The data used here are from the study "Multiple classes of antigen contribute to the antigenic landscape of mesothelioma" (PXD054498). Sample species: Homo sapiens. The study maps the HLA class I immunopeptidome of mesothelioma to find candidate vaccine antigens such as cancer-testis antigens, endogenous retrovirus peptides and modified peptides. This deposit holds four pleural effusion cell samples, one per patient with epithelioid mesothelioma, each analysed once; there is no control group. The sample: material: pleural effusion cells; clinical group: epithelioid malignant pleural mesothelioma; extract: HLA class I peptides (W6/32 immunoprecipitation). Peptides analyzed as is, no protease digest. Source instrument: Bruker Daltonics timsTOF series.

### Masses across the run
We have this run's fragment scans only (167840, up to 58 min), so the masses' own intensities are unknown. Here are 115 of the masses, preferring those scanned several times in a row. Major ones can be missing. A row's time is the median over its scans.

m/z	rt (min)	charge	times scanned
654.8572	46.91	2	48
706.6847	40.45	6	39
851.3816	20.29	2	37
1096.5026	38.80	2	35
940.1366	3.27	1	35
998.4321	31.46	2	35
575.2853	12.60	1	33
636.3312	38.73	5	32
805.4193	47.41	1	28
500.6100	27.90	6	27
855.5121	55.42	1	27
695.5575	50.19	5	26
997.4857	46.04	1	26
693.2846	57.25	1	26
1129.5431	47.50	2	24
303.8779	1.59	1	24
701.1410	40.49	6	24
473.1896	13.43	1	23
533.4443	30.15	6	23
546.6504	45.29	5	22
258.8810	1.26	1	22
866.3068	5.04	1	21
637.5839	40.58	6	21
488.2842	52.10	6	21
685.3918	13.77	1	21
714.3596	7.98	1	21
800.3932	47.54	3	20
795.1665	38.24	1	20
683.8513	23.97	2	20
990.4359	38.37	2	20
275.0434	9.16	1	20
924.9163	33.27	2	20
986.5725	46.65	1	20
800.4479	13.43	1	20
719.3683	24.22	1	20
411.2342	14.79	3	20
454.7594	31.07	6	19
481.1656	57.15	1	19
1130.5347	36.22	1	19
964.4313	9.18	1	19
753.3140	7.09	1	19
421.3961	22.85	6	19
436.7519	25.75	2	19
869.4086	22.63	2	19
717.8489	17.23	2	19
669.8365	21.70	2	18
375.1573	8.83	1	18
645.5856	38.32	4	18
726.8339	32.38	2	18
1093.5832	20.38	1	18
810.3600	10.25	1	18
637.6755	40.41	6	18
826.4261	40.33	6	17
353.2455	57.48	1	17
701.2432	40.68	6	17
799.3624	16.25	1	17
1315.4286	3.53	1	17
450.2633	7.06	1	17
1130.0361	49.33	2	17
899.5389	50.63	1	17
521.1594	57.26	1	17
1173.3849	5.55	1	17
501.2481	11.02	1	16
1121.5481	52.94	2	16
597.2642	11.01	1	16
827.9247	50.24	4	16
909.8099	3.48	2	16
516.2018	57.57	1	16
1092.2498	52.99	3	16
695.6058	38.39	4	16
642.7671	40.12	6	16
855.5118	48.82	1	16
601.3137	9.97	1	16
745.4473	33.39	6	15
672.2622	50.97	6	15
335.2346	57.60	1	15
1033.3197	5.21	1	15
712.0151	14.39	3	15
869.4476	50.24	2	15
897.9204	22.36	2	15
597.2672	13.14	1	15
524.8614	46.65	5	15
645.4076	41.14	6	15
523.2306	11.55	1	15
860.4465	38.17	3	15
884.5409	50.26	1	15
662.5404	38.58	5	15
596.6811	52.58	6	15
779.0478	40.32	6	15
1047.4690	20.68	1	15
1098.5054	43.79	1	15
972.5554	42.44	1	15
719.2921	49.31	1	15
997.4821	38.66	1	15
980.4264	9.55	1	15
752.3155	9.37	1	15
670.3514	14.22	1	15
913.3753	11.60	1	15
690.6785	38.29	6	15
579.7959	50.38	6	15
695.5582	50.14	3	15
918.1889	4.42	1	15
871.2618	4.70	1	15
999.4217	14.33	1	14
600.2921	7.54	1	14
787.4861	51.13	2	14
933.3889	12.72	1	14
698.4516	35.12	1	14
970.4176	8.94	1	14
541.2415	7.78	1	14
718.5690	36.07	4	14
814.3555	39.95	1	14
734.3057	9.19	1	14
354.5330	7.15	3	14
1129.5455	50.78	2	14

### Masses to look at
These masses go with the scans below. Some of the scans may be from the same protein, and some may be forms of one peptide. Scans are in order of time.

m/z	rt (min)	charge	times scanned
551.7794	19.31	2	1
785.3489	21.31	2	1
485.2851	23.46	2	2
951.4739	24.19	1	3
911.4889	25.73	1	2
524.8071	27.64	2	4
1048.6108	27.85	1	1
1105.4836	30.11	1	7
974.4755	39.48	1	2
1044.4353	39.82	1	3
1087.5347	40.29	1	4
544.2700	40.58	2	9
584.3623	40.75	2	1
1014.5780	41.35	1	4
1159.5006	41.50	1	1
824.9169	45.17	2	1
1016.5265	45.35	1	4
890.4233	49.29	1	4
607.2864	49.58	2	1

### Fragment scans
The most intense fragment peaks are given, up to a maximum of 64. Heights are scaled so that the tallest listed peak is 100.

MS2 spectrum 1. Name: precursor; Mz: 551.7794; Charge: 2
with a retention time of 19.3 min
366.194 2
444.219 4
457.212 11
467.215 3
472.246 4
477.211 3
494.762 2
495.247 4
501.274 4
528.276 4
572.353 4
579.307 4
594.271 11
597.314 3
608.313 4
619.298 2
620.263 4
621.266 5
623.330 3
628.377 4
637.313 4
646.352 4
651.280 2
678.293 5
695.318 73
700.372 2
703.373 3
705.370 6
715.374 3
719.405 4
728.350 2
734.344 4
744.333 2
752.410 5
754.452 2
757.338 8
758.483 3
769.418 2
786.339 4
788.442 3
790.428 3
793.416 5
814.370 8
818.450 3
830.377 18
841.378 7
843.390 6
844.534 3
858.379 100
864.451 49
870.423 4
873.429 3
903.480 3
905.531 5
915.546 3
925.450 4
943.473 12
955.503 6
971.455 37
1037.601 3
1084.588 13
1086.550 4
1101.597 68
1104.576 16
Fragment assignments:
| m/z | ion |
|---|---|
| 637.313 | y5 |
| 793.416 | y6 +R |
| 864.451 | y7 +A |
| 695.318 | b6 |
| 858.379 | b7 +Y |
| 971.455 | b8 +L |
| 619.298 | y5-H2O |
| 678.293 | b6-NH3 |
| 830.377 | a7 |
| 943.473 | a8 |
| 457.212 | int ARND |
Candidate sequences:
  THARNDYLL: 0.98
Protein: F-BAR and double SH3 domains protein 2 (FCHSD2, O94868)

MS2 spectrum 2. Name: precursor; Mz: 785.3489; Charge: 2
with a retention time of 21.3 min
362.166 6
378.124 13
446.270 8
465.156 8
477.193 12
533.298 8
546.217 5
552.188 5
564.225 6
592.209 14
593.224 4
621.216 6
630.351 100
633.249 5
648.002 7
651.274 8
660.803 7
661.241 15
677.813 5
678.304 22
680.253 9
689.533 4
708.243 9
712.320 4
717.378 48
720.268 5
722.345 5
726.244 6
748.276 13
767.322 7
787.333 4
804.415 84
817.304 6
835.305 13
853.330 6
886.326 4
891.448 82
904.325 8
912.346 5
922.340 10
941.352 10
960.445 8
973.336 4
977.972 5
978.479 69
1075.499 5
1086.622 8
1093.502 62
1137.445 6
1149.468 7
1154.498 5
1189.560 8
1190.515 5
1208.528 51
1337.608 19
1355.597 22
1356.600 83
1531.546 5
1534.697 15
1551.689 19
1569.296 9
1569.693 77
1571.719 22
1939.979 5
Fragment assignments:
| m/z | ion |
|---|---|
| 446.270 | y4 |
| 533.298 | y5 +S |
| 630.351 | y6 +P |
| 717.378 | y7 +S |
| 804.415 | y8 +S |
| 891.448 | y9 +S |
| 978.479 | y10 +S |
| 1093.502 | y11 +D |
| 1208.528 | y12 +D |
| 1355.597 | y13 +F |
| 678.304 | y13(2+) |
| 362.166 | b3 +DVF |
| 477.193 | b4 +D |
| 592.209 | b5 +D |
| 1075.499 | y11-H2O |
| 1190.515 | y12-H2O |
| 1337.608 | y13-H2O |
| 661.241 | b6-H2O |
| 748.276 | b7-H2O |
| 835.305 | b8-H2O |
| 922.340 | b9-H2O |
| 564.225 | a5 |
| 1569.693 | precursor |
| 378.124 | int FDD |
| 465.156 | int FDDS |
Candidate sequences:
  DVFDDSSSSPSGTLR: 0.99
Protein: F-BAR and double SH3 domains protein 2 (FCHSD2, O94868)

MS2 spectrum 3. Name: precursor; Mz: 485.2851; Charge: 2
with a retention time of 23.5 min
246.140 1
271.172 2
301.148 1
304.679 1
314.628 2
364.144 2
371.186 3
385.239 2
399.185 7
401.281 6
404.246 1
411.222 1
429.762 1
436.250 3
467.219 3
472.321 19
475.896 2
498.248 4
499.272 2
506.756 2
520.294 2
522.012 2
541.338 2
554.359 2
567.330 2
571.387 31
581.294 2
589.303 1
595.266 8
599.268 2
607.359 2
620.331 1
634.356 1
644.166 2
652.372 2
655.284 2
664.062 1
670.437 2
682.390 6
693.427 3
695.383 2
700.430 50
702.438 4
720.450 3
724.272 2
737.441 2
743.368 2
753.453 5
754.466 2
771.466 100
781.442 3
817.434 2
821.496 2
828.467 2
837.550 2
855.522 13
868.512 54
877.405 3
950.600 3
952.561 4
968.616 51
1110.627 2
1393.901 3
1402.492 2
Fragment assignments:
| m/z | ion |
|---|---|
| 401.281 | y3 +LIR |
| 472.321 | y4 +A |
| 571.387 | y5 +V |
| 700.430 | y6 +E |
| 771.466 | y7 +A |
| 868.512 | y8 +P |
| 399.185 | b4 |
| 498.248 | b5 +V |
| 271.172 | y2-NH3 |
| 554.359 | y5-NH3 |
| 753.453 | y7-H2O |
| 371.186 | a4 |
| 754.466 | y7-H2O 13C |
Candidate sequences:
  TPAEVALIR: 0.99
Protein: Mitochondrial 2-oxoglutarate/malate carrier protein (SLC25A11, Q02978)

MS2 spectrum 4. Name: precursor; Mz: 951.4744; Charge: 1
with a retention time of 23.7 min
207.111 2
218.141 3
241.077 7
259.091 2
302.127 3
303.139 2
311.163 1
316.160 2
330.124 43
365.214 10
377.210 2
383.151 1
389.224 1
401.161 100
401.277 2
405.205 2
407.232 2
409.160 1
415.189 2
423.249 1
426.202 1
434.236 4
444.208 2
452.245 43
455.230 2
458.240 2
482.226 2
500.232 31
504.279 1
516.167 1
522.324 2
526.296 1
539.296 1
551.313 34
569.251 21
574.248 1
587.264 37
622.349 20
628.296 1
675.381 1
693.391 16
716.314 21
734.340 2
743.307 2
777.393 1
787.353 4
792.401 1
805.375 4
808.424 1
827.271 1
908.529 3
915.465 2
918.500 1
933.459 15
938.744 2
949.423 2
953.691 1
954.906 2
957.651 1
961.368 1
Fragment assignments:
| m/z | ion |
|---|---|
| 218.141 | y2 +AK |
| 365.214 | y3 +F |
| 452.245 | y4 +S |
| 551.313 | y5 +V |
| 622.349 | y6 +A |
| 693.391 | y7 +A |
| 808.424 | y8 +D |
| 259.091 | b2 +[Acetyl]-TD |
| 330.124 | b3 +A |
| 401.161 | b4 +A |
| 500.232 | b5 +V |
| 587.264 | b6 +S |
| 734.340 | b7 +F |
| 805.375 | b8 +A |
| 434.236 | y4-H2O |
| 675.381 | y7-H2O |
| 383.151 | b4-H2O |
| 482.226 | b5-H2O |
| 569.251 | b6-H2O |
| 716.314 | b7-H2O |
| 787.353 | b8-H2O |
| 302.127 | a3 |
| 933.459 | precursor-H2O |
| 405.205 | int AVSF |
Candidate sequences:
  [Acetyl]-TDAAVSFAK: 0.99
Protein: ADP/ATP translocase 2 (SLC25A5, P05141)

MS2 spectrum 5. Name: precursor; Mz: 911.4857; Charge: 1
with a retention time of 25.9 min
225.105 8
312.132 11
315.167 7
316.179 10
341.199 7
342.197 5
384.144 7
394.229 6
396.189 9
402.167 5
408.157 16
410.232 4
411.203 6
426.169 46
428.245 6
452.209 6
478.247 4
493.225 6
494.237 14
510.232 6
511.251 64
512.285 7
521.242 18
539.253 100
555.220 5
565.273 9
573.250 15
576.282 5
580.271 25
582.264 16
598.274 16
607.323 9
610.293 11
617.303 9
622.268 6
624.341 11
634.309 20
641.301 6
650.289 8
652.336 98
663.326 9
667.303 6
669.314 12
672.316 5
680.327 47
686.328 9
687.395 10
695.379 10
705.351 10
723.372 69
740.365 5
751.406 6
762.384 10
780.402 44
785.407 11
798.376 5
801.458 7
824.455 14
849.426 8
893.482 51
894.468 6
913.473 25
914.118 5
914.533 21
Fragment assignments:
| m/z | ion |
|---|---|
| 687.395 | y7 |
| 824.455 | y8 +H |
| 312.132 | b3 +SHS |
| 426.169 | b4 +N |
| 539.253 | b5 +I |
| 652.336 | b6 +I |
| 723.372 | b7 +A |
| 780.402 | b8 +G |
| 408.157 | b4-H2O |
| 521.242 | b5-H2O |
| 762.384 | b8-H2O |
| 511.251 | a5 |
| 624.341 | a6 |
| 695.379 | a7 |
| 893.482 | precursor-H2O |
| 894.468 | precursor-NH3 |
| 315.167 | int SNI |
| 428.245 | int SNII |
Candidate sequences:
  SHSNIIAGI: 0.99
Protein: Fatty acid CoA ligase Acsl3 (ACSL3, O95573)

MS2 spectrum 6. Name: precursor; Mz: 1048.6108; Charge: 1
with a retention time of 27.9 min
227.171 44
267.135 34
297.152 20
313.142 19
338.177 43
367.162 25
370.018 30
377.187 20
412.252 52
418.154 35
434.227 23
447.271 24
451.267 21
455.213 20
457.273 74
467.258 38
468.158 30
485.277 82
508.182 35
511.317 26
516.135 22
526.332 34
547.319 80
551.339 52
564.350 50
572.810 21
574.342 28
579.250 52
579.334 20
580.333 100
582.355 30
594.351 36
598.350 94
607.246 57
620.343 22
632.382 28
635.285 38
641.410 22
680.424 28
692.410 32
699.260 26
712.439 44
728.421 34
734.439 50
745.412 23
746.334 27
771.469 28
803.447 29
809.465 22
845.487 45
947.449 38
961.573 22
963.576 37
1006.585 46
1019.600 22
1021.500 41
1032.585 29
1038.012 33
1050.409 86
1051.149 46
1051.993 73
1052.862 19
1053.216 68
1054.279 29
Fragment assignments:
| m/z | ion |
|---|---|
| 338.177 | y2 +YR |
| 451.267 | y3 +I |
| 564.350 | y4 +I |
| 734.439 | y6 +GI |
| 961.573 | y8 +VQ |
| 485.277 | b5 |
| 598.350 | b6 +I |
| 547.319 | y4-NH3 |
| 845.487 | y7-NH3 |
| 467.258 | b5-H2O |
| 580.333 | b6-H2O |
| 457.273 | a5 |
| 412.252 | int QGII |
Candidate sequences:
  SVQGIIIYR: 0.99
Protein: ADP/ATP translocase 2 (SLC25A5, P05141) (or a close relative)

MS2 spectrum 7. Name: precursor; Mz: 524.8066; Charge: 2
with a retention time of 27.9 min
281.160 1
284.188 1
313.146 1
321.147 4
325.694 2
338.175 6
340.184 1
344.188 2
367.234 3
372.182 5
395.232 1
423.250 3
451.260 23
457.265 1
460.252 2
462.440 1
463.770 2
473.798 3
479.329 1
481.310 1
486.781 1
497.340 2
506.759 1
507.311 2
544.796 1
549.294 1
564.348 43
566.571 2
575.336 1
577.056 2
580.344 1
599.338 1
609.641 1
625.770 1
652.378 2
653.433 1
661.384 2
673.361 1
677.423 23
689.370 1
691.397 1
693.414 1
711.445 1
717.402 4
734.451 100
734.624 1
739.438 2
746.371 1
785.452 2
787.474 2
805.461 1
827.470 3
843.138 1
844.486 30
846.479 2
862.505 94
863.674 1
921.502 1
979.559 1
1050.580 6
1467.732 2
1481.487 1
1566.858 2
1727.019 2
The same neutral mass as scan 6, at another charge and at about the same time. The peaks in common include scan 6's y2, y3, y4 and y6.
Fragment assignments:
| m/z | ion |
|---|---|
| 338.175 | y2 +YR |
| 451.260 | y3 +I |
| 564.348 | y4 +I |
| 677.423 | y5 +I |
| 734.451 | y6 +G |
| 862.505 | y7 +Q |
| 372.182 | b4 |
| 711.445 | b7 +III |
| 321.147 | y2-NH3 |
| 717.402 | y6-NH3 |
| 423.250 | y7-NH3(2+) |
| 580.344 | b6-H2O |
| 693.414 | b7-H2O |
| 344.188 | a4 |
Candidate sequences:
  SVQGIIIYR: 0.99
Protein: ADP/ATP translocase 2 (SLC25A5, P05141) (or a close relative)

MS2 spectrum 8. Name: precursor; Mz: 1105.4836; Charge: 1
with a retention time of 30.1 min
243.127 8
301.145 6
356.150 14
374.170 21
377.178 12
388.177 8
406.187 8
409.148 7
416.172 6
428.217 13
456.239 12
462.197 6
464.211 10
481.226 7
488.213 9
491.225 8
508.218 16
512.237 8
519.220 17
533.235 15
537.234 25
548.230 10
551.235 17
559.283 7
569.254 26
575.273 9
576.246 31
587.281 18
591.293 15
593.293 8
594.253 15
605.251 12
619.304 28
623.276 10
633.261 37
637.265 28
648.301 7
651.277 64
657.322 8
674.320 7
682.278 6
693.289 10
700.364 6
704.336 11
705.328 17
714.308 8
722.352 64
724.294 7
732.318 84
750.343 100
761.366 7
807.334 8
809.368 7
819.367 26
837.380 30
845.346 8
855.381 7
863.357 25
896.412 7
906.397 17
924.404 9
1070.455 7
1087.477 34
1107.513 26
Fragment assignments:
| m/z | ion |
|---|---|
| 356.150 | y3 +SSY |
| 512.237 | y5 +GV |
| 569.254 | y6 +G |
| 732.318 | y7 +Y |
| 863.357 | y8 +M |
| 243.127 | b2 +EL |
| 374.170 | b3 +M |
| 537.234 | b4 +Y |
| 594.253 | b5 +G |
| 651.277 | b6 +G |
| 750.343 | b7 +V |
| 837.380 | b8 +S |
| 924.404 | b9 +S |
| 551.235 | y6-H2O |
| 714.308 | y7-H2O |
| 845.346 | y8-H2O |
| 576.246 | b5-H2O |
| 633.261 | b6-H2O |
| 819.367 | b8-H2O |
| 906.397 | b9-H2O |
| 623.276 | a6 |
| 722.352 | a7 |
| 896.412 | a9 |
| 1087.477 | precursor-H2O |
| 301.145 | int GGVS |
| 377.178 | int YGGV |
| 409.148 | int MYGG |
Candidate sequences:
  ELMYGGVSSY: 0.99
Protein: Partitioning defective 3 homolog (PARD3, Q8TEW0)

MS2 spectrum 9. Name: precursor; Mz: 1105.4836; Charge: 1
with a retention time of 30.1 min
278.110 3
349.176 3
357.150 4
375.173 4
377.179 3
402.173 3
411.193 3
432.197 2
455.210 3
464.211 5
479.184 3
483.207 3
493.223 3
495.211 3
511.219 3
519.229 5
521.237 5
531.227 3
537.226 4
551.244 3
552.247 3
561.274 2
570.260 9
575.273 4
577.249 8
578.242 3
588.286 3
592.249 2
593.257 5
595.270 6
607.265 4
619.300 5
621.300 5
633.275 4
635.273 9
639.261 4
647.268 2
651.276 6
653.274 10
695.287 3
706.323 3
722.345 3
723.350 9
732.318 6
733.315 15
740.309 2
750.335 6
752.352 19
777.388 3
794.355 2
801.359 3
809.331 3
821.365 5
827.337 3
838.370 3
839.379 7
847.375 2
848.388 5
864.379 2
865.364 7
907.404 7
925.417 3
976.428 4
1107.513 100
Same precursor as scan 8 and at about the same time. Recurring here: that scan's b4, b6, b7 and y7.
Fragment assignments:
| m/z | ion |
|---|---|
| 455.210 | y4 |
| 732.318 | y7 +YGG |
| 976.428 | y9 +LM |
| 537.226 | b4 |
| 651.276 | b6 +GG |
| 750.335 | b7 +V |
| 551.244 | y6-H2O |
| 633.275 | b6-H2O |
| 722.345 | a7 |
Candidate sequences:
  ELMYGGVSSY: 0.90
Protein: Partitioning defective 3 homolog (PARD3, Q8TEW0)

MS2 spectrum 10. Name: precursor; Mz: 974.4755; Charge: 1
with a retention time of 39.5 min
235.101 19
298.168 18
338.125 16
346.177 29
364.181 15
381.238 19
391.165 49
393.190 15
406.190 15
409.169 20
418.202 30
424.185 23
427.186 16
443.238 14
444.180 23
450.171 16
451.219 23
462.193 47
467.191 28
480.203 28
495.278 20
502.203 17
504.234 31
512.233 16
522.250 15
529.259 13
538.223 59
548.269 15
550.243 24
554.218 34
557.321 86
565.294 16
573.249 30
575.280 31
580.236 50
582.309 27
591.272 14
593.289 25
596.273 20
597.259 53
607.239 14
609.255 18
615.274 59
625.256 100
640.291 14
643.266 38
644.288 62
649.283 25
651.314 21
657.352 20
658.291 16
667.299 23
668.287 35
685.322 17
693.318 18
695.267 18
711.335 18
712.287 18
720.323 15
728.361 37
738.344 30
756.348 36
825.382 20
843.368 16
Fragment assignments:
| m/z | ion |
|---|---|
| 495.278 | y4 |
| 582.309 | y5 +S |
| 235.101 | b2 +YA |
| 480.203 | b5 +ASS |
| 643.266 | b6 +Y |
| 756.348 | b7 +L |
| 843.368 | b8 +S |
| 651.314 | y6-H2O |
| 462.193 | b5-H2O |
| 625.256 | b6-H2O |
| 738.344 | b7-H2O |
| 825.382 | b8-H2O |
| 615.274 | a6 |
| 728.361 | a7 |
| 346.177 | int SYL-H2O |
| 364.181 | int SYL |
| 409.169 | int ASSY |
| 451.219 | int SSYL |
Candidate sequences:
  YAASSYLSL: 0.99
Protein: Immunoglobulin lambda-1 light chain (P0DOX8) (or a close relative)

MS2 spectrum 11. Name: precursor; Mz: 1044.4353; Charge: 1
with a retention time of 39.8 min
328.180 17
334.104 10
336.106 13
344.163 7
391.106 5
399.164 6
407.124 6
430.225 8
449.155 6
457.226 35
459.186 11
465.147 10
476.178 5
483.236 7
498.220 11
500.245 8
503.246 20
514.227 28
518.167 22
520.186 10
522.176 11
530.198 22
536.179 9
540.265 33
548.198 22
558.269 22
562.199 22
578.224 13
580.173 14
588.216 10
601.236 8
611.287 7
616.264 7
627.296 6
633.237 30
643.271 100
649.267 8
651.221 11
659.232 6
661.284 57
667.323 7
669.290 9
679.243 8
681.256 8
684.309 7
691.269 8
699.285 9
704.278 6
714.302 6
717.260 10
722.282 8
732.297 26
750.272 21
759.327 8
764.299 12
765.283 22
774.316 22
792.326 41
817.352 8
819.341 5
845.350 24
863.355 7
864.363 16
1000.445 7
Fragment assignments:
| m/z | ion |
|---|---|
| 588.216 | y5 |
| 717.260 | y6 +E |
| 328.180 | b3 +DVI |
| 457.226 | b4 +E |
| 558.269 | b5 +T |
| 661.284 | b6 +C |
| 792.326 | b7 +M |
| 863.355 | b8 +A |
| 540.265 | b5-H2O |
| 643.271 | b6-H2O |
| 774.316 | b7-H2O |
| 845.350 | b8-H2O |
| 334.104 | int ETC |
| 336.106 | int TCM |
| 465.147 | int ETCM |
Candidate sequences:
  DVIETCMAY: 0.99
Protein: Protein phosphatase 1 regulatory inhibitor subunit 16B (PPP1R16B, Q96T49)

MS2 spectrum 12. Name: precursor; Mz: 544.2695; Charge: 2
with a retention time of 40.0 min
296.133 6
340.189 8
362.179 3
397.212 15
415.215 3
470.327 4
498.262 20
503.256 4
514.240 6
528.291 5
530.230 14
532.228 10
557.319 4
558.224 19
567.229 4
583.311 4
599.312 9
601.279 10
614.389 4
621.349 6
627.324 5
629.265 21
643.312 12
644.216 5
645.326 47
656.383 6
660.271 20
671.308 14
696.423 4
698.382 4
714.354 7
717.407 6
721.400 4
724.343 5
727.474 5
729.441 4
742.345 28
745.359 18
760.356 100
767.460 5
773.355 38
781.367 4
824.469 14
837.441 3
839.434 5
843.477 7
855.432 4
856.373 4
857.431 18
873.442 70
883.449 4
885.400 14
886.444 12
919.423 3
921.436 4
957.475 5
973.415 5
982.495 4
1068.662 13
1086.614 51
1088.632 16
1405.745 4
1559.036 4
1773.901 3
Fragment assignments:
| m/z | ion |
|---|---|
| 340.189 | y3 +HAL |
| 397.212 | y4 +G |
| 498.262 | y5 +T |
| 645.326 | y6 +F |
| 760.356 | y7 +D |
| 873.442 | y8 +I |
| 885.400 | b8 |
| 627.324 | y6-H2O |
| 742.345 | y7-H2O |
| 855.432 | y8-H2O |
| 296.133 | int TGH |
Candidate sequences:
  DVIDFTGHAL: 0.99
Protein: Rab GDP dissociation inhibitor beta (GDI2, P50395) (or a close relative)

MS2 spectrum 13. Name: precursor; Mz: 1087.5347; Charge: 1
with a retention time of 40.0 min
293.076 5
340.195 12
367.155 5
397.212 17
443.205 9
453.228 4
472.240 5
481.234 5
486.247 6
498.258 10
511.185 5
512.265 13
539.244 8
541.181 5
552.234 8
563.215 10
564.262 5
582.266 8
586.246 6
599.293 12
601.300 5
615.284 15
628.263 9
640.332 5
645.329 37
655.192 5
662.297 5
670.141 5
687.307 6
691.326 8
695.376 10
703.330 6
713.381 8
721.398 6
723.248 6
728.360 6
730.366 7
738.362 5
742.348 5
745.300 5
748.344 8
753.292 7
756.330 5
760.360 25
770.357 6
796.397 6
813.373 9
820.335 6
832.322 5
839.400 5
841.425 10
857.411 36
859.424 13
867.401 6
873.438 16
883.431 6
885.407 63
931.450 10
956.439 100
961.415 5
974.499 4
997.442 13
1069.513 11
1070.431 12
The same neutral mass as scan 12, at another charge and at about the same time. Recurring here: that scan's b8, y3, y4, y5, y6, y7 and y8.
Fragment assignments:
| m/z | ion |
|---|---|
| 340.195 | y3 +HAL |
| 397.212 | y4 +G |
| 498.258 | y5 +T |
| 645.329 | y6 +F |
| 760.360 | y7 +D |
| 873.438 | y8 +I |
| 443.205 | b4 |
| 691.326 | b6 +FT |
| 748.344 | b7 +G |
| 885.407 | b8 +H |
| 956.439 | b9 +A |
| 742.348 | y7-H2O |
| 867.401 | b8-H2O |
| 857.411 | a8 |
| 1069.513 | precursor-H2O |
Candidate sequences:
  DVIDFTGHAL: 0.99
Protein: Rab GDP dissociation inhibitor beta (GDI2, P50395) (or a close relative)

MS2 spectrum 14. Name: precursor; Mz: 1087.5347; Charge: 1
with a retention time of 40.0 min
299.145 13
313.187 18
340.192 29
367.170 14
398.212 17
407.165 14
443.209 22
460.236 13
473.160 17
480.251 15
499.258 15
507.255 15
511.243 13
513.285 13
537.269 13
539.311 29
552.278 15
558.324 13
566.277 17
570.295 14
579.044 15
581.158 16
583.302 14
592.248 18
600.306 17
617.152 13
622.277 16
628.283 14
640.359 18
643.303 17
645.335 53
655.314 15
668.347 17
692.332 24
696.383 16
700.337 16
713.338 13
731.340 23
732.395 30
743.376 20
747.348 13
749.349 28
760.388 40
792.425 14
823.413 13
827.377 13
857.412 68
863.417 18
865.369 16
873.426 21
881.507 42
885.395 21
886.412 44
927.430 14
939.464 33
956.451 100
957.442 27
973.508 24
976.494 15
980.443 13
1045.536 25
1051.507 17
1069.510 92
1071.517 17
The same precursor as scan 13 and at about the same time. The peaks in common include scan 13's b4, b8, b9, y3, y6 and y8.
Fragment assignments:
| m/z | ion |
|---|---|
| 340.192 | y3 +HAL |
| 645.335 | y6 +FTG |
| 760.388 | y7 +D |
| 873.426 | y8 +I |
| 443.209 | b4 |
| 885.395 | b8 |
| 956.451 | b9 +A |
| 480.251 | y5-H2O |
| 857.412 | a8 |
| 1069.510 | precursor-H2O |
| 367.170 | int TGHA |
| 957.442 | b9 13C |
Candidate sequences:
  DVIDFTGHAL: 0.95
Protein: Rab GDP dissociation inhibitor beta (GDI2, P50395) (or a close relative)

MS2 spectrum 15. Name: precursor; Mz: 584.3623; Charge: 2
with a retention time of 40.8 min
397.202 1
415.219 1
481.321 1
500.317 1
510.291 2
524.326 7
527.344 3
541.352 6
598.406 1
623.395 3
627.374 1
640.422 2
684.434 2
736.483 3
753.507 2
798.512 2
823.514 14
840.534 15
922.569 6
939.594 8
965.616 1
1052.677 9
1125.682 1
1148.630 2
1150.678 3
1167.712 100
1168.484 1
Fragment assignments:
| m/z | ion |
|---|---|
| 541.352 | y4 |
| 640.422 | y5 +V |
| 753.507 | y6 +L |
| 840.534 | y7 +S |
| 939.594 | y8 +V |
| 1052.677 | y9 +I |
| 415.219 | b4 |
| 627.374 | b6 +LV |
| 524.326 | y4-NH3 |
| 623.395 | y5-NH3 |
| 736.483 | y6-NH3 |
| 823.514 | y7-NH3 |
| 922.569 | y8-NH3 |
| 397.202 | b4-H2O |
| 510.291 | b5-H2O |
| 1167.712 | precursor |
Candidate sequences:
  DIVSLVPRLR: 0.99
Protein: Fatty acid CoA ligase Acsl3 (ACSL3, O95573)

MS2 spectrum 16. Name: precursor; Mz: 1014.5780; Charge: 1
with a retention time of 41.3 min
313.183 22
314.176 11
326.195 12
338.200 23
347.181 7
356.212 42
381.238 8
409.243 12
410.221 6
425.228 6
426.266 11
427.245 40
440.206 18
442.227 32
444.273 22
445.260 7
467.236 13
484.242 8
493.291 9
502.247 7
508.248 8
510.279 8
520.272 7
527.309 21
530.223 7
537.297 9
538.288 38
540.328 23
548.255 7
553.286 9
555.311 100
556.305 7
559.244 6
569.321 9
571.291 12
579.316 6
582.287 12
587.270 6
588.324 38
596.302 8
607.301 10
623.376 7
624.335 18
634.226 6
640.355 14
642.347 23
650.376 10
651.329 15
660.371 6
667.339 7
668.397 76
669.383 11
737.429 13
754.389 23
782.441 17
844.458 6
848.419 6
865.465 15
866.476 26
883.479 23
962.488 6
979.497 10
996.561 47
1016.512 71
Fragment assignments:
| m/z | ion |
|---|---|
| 347.181 | y3 +NTL |
| 588.324 | y5 +QI |
| 356.212 | b3 +EII |
| 427.245 | b4 +A |
| 555.311 | b5 +Q |
| 668.397 | b6 +I |
| 782.441 | b7 +N |
| 883.479 | b8 +T |
| 571.291 | y5-NH3 |
| 642.347 | y6-NH3 |
| 409.243 | b4-H2O |
| 537.297 | b5-H2O |
| 538.288 | b5-NH3 |
| 650.376 | b6-H2O |
| 865.465 | b8-H2O |
| 866.476 | b8-NH3 |
| 527.309 | a5 |
| 996.561 | precursor-H2O |
| 313.183 | int IAQ |
| 426.266 | int IIAQ |
| 556.305 | b5 13C |
Candidate sequences:
  EIIAQINTL: 0.99
Protein: Inositol polyphosphate-4-phosphatase type I A (INPP4A, Q96PE3)

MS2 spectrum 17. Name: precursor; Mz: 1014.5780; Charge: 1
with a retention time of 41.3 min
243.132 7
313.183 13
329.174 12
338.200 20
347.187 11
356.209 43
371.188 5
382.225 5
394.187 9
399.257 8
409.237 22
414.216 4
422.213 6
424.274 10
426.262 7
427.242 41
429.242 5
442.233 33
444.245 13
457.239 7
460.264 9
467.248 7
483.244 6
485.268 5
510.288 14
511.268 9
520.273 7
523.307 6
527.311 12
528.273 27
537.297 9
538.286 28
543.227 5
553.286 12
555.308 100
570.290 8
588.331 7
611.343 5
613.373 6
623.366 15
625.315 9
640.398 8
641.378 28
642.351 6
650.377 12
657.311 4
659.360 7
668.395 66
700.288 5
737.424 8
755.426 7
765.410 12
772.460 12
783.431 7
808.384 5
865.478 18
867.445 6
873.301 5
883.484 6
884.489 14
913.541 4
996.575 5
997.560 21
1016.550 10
Same precursor as scan 16 and at about the same time. The peaks in common include scan 16's b3, b4, b5, b6, b8, y3 and y5.
Fragment assignments:
| m/z | ion |
|---|---|
| 347.187 | y3 +NTL |
| 460.264 | y4 +I |
| 588.331 | y5 +Q |
| 659.360 | y6 +A |
| 772.460 | y7 +I |
| 243.132 | b2 +EI |
| 356.209 | b3 +I |
| 427.242 | b4 +A |
| 555.308 | b5 +Q |
| 668.395 | b6 +I |
| 883.484 | b8 +NT |
| 329.174 | y3-H2O |
| 641.378 | y6-H2O |
| 642.351 | y6-NH3 |
| 755.426 | y7-NH3 |
| 409.237 | b4-H2O |
| 537.297 | b5-H2O |
| 538.286 | b5-NH3 |
| 650.377 | b6-H2O |
| 765.410 | b7-NH3 |
| 865.478 | b8-H2O |
| 399.257 | a4 |
| 527.311 | a5 |
| 640.398 | a6 |
| 996.575 | precursor-H2O |
| 997.560 | precursor-NH3 |
| 313.183 | int IAQ |
| 426.262 | int IIAQ |
| 457.239 | int QINT |
Candidate sequences:
  EIIAQINTL: 0.90
  LELAQLIGTG: 0.05
Protein: Inositol polyphosphate-4-phosphatase type I A (INPP4A, Q96PE3)

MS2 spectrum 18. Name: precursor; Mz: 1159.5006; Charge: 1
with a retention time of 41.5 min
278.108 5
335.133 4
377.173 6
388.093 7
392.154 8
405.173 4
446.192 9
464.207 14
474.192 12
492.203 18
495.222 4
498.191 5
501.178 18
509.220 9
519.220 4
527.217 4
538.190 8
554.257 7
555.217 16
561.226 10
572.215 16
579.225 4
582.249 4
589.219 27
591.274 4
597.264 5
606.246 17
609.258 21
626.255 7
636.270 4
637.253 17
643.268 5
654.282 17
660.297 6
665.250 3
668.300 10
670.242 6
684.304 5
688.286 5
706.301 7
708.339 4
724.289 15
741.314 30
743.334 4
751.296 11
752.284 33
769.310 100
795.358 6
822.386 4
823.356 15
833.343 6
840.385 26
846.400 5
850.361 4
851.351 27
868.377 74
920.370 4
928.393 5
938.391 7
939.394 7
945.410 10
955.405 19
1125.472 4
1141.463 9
Fragment assignments:
| m/z | ion |
|---|---|
| 554.257 | y4 |
| 668.300 | y5 +N |
| 945.410 | y8 +GGY |
| 492.203 | b5 |
| 606.246 | b6 +N |
| 769.310 | b7 +Y |
| 868.377 | b8 +V |
| 955.405 | b9 +S |
| 474.192 | b5-H2O |
| 589.219 | b6-NH3 |
| 751.296 | b7-H2O |
| 752.284 | b7-NH3 |
| 850.361 | b8-H2O |
| 851.351 | b8-NH3 |
| 938.391 | b9-NH3 |
| 464.207 | a5 |
| 741.314 | a7 |
| 840.385 | a8 |
| 278.108 | int YN |
| 335.133 | int GYN |
| 377.173 | int NYV |
| 392.154 | int GGYN |
| 498.191 | int GYNY |
| 939.394 | b9-NH3 13C |
Candidate sequences:
  DVGGYNYVSW: 0.99
Protein: Immunoglobulin lambda-1 light chain (P0DOX8) (or a close relative)

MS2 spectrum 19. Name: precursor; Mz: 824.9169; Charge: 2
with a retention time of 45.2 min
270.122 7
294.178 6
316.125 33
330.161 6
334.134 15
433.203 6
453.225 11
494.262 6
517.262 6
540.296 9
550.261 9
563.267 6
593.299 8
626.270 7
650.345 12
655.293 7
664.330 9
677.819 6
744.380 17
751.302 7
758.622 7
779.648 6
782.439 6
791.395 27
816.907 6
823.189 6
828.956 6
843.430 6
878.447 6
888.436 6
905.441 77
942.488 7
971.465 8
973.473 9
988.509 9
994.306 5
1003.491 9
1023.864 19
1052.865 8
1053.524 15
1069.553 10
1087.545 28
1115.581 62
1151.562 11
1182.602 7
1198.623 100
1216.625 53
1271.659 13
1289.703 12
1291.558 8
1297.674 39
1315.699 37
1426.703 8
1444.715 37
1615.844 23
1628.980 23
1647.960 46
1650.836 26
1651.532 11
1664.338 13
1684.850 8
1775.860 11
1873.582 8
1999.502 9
Fragment assignments:
| m/z | ion |
|---|---|
| 334.134 | y2 +EW |
| 433.203 | y3 +V |
| 744.380 | y6 +PIT |
| 550.261 | b5 |
| 791.395 | b7 +LQ |
| 905.441 | b8 +N |
| 453.225 | b8(2+) |
| 1115.581 | b10 +PI |
| 1216.625 | b11 +T |
| 1315.699 | b12 +V |
| 1444.715 | b13 +E |
| 316.125 | y2-H2O |
| 888.436 | b8-NH3 |
| 1198.623 | b11-H2O |
| 1297.674 | b12-H2O |
| 1426.703 | b13-H2O |
| 330.161 | int TVE |
| 540.296 | int PITVE |
Candidate sequences:
  VEHPSLQNPITVEW: 0.99
Protein: HLA class II histocompatibility antigen, DQ beta 1 chain (HLA-DQB1, P01920)

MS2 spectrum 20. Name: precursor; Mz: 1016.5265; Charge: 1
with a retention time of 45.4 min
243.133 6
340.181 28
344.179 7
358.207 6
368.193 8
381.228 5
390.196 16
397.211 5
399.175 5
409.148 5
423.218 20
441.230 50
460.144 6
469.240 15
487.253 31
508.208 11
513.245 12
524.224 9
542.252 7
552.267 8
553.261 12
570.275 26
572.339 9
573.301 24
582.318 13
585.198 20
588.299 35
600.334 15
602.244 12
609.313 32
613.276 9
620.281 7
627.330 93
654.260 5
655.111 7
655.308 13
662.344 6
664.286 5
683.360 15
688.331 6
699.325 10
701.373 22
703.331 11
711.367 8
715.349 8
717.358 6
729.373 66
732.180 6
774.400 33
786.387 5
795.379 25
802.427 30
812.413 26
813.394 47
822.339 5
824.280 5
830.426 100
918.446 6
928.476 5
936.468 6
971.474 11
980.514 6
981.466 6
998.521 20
Fragment assignments:
| m/z | ion |
|---|---|
| 627.330 | y6 |
| 774.400 | y7 +F |
| 243.133 | b2 +EI |
| 390.196 | b3 +F |
| 487.253 | b4 +P |
| 600.334 | b5 +L |
| 729.373 | b6 +E |
| 830.426 | b7 +T |
| 609.313 | y6-H2O |
| 469.240 | b4-H2O |
| 582.318 | b5-H2O |
| 711.367 | b6-H2O |
| 812.413 | b7-H2O |
| 572.339 | a5 |
| 701.373 | a6 |
| 802.427 | a7 |
| 998.521 | precursor-H2O |
| 340.181 | int PLE |
| 344.179 | int LET |
| 358.207 | int IFP |
| 441.230 | int PLET |
Candidate sequences:
  EIFPLETPA: 0.99
Protein: GMP synthase [glutamine-hydrolyzing] (GMPS, P49915)

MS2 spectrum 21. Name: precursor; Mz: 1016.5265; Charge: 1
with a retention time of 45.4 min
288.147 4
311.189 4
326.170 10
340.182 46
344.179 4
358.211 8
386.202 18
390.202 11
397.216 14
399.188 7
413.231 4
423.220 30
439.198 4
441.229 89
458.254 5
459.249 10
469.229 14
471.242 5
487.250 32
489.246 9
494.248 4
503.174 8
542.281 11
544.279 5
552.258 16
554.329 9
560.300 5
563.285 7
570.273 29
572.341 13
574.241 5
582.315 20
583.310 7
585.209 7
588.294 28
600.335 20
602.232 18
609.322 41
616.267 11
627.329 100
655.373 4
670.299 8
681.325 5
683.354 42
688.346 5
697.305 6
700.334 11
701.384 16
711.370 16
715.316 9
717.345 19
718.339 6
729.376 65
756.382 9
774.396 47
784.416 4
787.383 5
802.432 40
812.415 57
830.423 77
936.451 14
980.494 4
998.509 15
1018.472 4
Same precursor as scan 20 and at about the same time. Shared peaks include that scan's b3, b4, b5, b6, b7, y6 and y7.
Fragment assignments:
| m/z | ion |
|---|---|
| 627.329 | y6 |
| 774.396 | y7 +F |
| 390.202 | b3 +EIF |
| 487.250 | b4 +P |
| 600.335 | b5 +L |
| 729.376 | b6 +E |
| 830.423 | b7 +T |
| 399.188 | y4-H2O |
| 609.322 | y6-H2O |
| 756.382 | y7-H2O |
| 711.370 | b6-H2O |
| 812.415 | b7-H2O |
| 459.249 | a4 |
| 572.341 | a5 |
| 701.384 | a6 |
| 802.432 | a7 |
| 998.509 | precursor-H2O |
| 326.170 | int LET-H2O |
| 340.182 | int PLE |
| 344.179 | int LET |
| 358.211 | int IFP |
| 441.229 | int PLET |
Candidate sequences:
  EIFPLETPA: 0.99
Protein: GMP synthase [glutamine-hydrolyzing] (GMPS, P49915)

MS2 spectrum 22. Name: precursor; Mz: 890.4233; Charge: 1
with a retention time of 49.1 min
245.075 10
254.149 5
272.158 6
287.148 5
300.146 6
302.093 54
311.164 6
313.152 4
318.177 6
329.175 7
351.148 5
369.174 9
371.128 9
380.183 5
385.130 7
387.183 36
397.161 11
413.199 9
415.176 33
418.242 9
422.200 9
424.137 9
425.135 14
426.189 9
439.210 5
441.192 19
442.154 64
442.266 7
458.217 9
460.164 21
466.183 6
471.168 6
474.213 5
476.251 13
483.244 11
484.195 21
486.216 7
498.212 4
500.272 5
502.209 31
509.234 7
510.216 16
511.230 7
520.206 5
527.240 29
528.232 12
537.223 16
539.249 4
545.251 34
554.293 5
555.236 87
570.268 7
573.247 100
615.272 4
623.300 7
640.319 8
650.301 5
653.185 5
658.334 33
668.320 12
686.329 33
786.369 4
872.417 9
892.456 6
Fragment assignments:
| m/z | ion |
|---|---|
| 318.177 | y2 +LW |
| 476.251 | y4 +SA |
| 245.075 | b2 +DE |
| 302.093 | b3 +G |
| 415.176 | b4 +I |
| 502.209 | b5 +S |
| 573.247 | b6 +A |
| 686.329 | b7 +L |
| 397.161 | b4-H2O |
| 484.195 | b5-H2O |
| 555.236 | b6-H2O |
| 668.320 | b7-H2O |
| 387.183 | a4 |
| 474.213 | a5 |
| 545.251 | a6 |
| 658.334 | a7 |
| 872.417 | precursor-H2O |
| 254.149 | int ISA-H2O |
| 272.158 | int ISA |
| 329.175 | int GISA |
Candidate sequences:
  DEGISALW: 0.99
Protein: Peroxisomal membrane protein PMP34 (SLC25A17, O43808)

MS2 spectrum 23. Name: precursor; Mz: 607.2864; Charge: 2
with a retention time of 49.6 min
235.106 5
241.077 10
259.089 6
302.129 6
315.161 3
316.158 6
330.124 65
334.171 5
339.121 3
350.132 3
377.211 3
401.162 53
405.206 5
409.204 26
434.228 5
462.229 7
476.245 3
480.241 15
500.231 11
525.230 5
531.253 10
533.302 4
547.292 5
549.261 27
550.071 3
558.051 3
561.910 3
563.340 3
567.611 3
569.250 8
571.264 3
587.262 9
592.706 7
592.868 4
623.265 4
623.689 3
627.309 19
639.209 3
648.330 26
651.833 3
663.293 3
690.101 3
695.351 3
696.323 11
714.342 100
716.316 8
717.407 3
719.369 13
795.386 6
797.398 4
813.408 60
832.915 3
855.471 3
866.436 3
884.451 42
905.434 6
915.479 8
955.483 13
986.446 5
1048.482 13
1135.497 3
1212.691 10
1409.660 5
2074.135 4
Compared with scan 4, the neutral mass is about 262.09 Da heavier. The peaks in common include scan 4's b2, b3, b4, b5 and b6. Shifted by that mass: scan 4's y2 to 480.241 (y4 here), y3 to 627.309 (y5 here), y4 to 714.342 (y6 here), y5 to 813.408 (y7 here), y6 to 884.451 (y8 here).
Fragment assignments:
| m/z | ion |
|---|---|
| 409.204 | y3 +KDF |
| 480.241 | y4 +A |
| 627.309 | y5 +F |
| 714.342 | y6 +S |
| 813.408 | y7 +V |
| 884.451 | y8 +A |
| 955.483 | y9 +A |
| 259.089 | b2 +[Acetyl]-TD |
| 330.124 | b3 +A |
| 401.162 | b4 +A |
| 500.231 | b5 +V |
| 587.262 | b6 +S |
| 1048.482 | b10 |
| 462.229 | y4-H2O |
| 696.323 | y6-H2O |
| 795.386 | y7-H2O |
| 866.436 | y8-H2O |
| 241.077 | b2-H2O |
| 569.250 | b6-H2O |
| 716.316 | b7-H2O |
| 302.129 | a3 |
| 235.106 | int SF |
| 315.161 | int AKD |
| 316.158 | int VSF-H2O |
| 334.171 | int VSF |
| 405.206 | int AVSF |
Candidate sequences:
  [Acetyl]-TDAAVSFAKDF: 0.99
Protein: ADP/ATP translocase 2 (SLC25A5, P05141)

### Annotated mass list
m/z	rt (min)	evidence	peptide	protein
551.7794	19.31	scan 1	THARNDYLL	FCHSD2
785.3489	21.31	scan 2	DVFDDSSSSPSGTLR	FCHSD2
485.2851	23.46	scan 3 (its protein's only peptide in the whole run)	TPAEVALIR	SLC25A11 (rests on one peptide)
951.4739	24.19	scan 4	[Acetyl]-TDAAVSFAK	SLC25A5
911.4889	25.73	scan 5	SHSNIIAGI	ACSL3
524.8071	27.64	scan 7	SVQGIIIYR	SLC25A5 (or a close relative)
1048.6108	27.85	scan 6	SVQGIIIYR	SLC25A5 (or a close relative)
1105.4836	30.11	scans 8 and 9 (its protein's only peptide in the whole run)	ELMYGGVSSY	PARD3 (rests on one peptide)
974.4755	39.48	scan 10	YAASSYLSL	Immunoglobulin lambda-1 light chain (P0DOX8) (or a close relative)
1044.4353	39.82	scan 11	DVIETCMAY	PPP1R16B
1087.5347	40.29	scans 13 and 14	DVIDFTGHAL	GDI2 (or a close relative)
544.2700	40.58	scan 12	DVIDFTGHAL	GDI2 (or a close relative)
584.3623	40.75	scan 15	DIVSLVPRLR	ACSL3
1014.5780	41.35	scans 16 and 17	EIIAQINTL	INPP4A
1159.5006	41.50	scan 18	DVGGYNYVSW	Immunoglobulin lambda-1 light chain (P0DOX8) (or a close relative)
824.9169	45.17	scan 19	VEHPSLQNPITVEW	HLA-DQB1
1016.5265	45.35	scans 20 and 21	EIFPLETPA	GMPS
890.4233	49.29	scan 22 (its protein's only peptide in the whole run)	DEGISALW	SLC25A17 (rests on one peptide)
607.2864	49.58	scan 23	[Acetyl]-TDAAVSFAKDF	SLC25A5

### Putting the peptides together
- Scans 1 and 2: 2 peptides of F-BAR and double SH3 domains protein 2 (FCHSD2, O94868). These scans cover residues 205-213 and 454-468 of its 740 residues.
- Scans 4, 6, 7 and 23: 3 peptides of ADP/ATP translocase 2 (SLC25A5, P05141). These scans cover residues 2-12 and 180-188 of its 298 residues. 1 of the peptides could also come from a close relative.
- Scans 5 and 15: 2 peptides of Fatty acid CoA ligase Acsl3 (ACSL3, O95573). These scans cover residues 223-232 and 300-308 of its 720 residues.
- Scans 10 and 18: 2 peptides of Immunoglobulin lambda-1 light chain (P0DOX8). These scans cover residues 28-37 and 176-184 of its 216 residues. Each could also come from a close relative.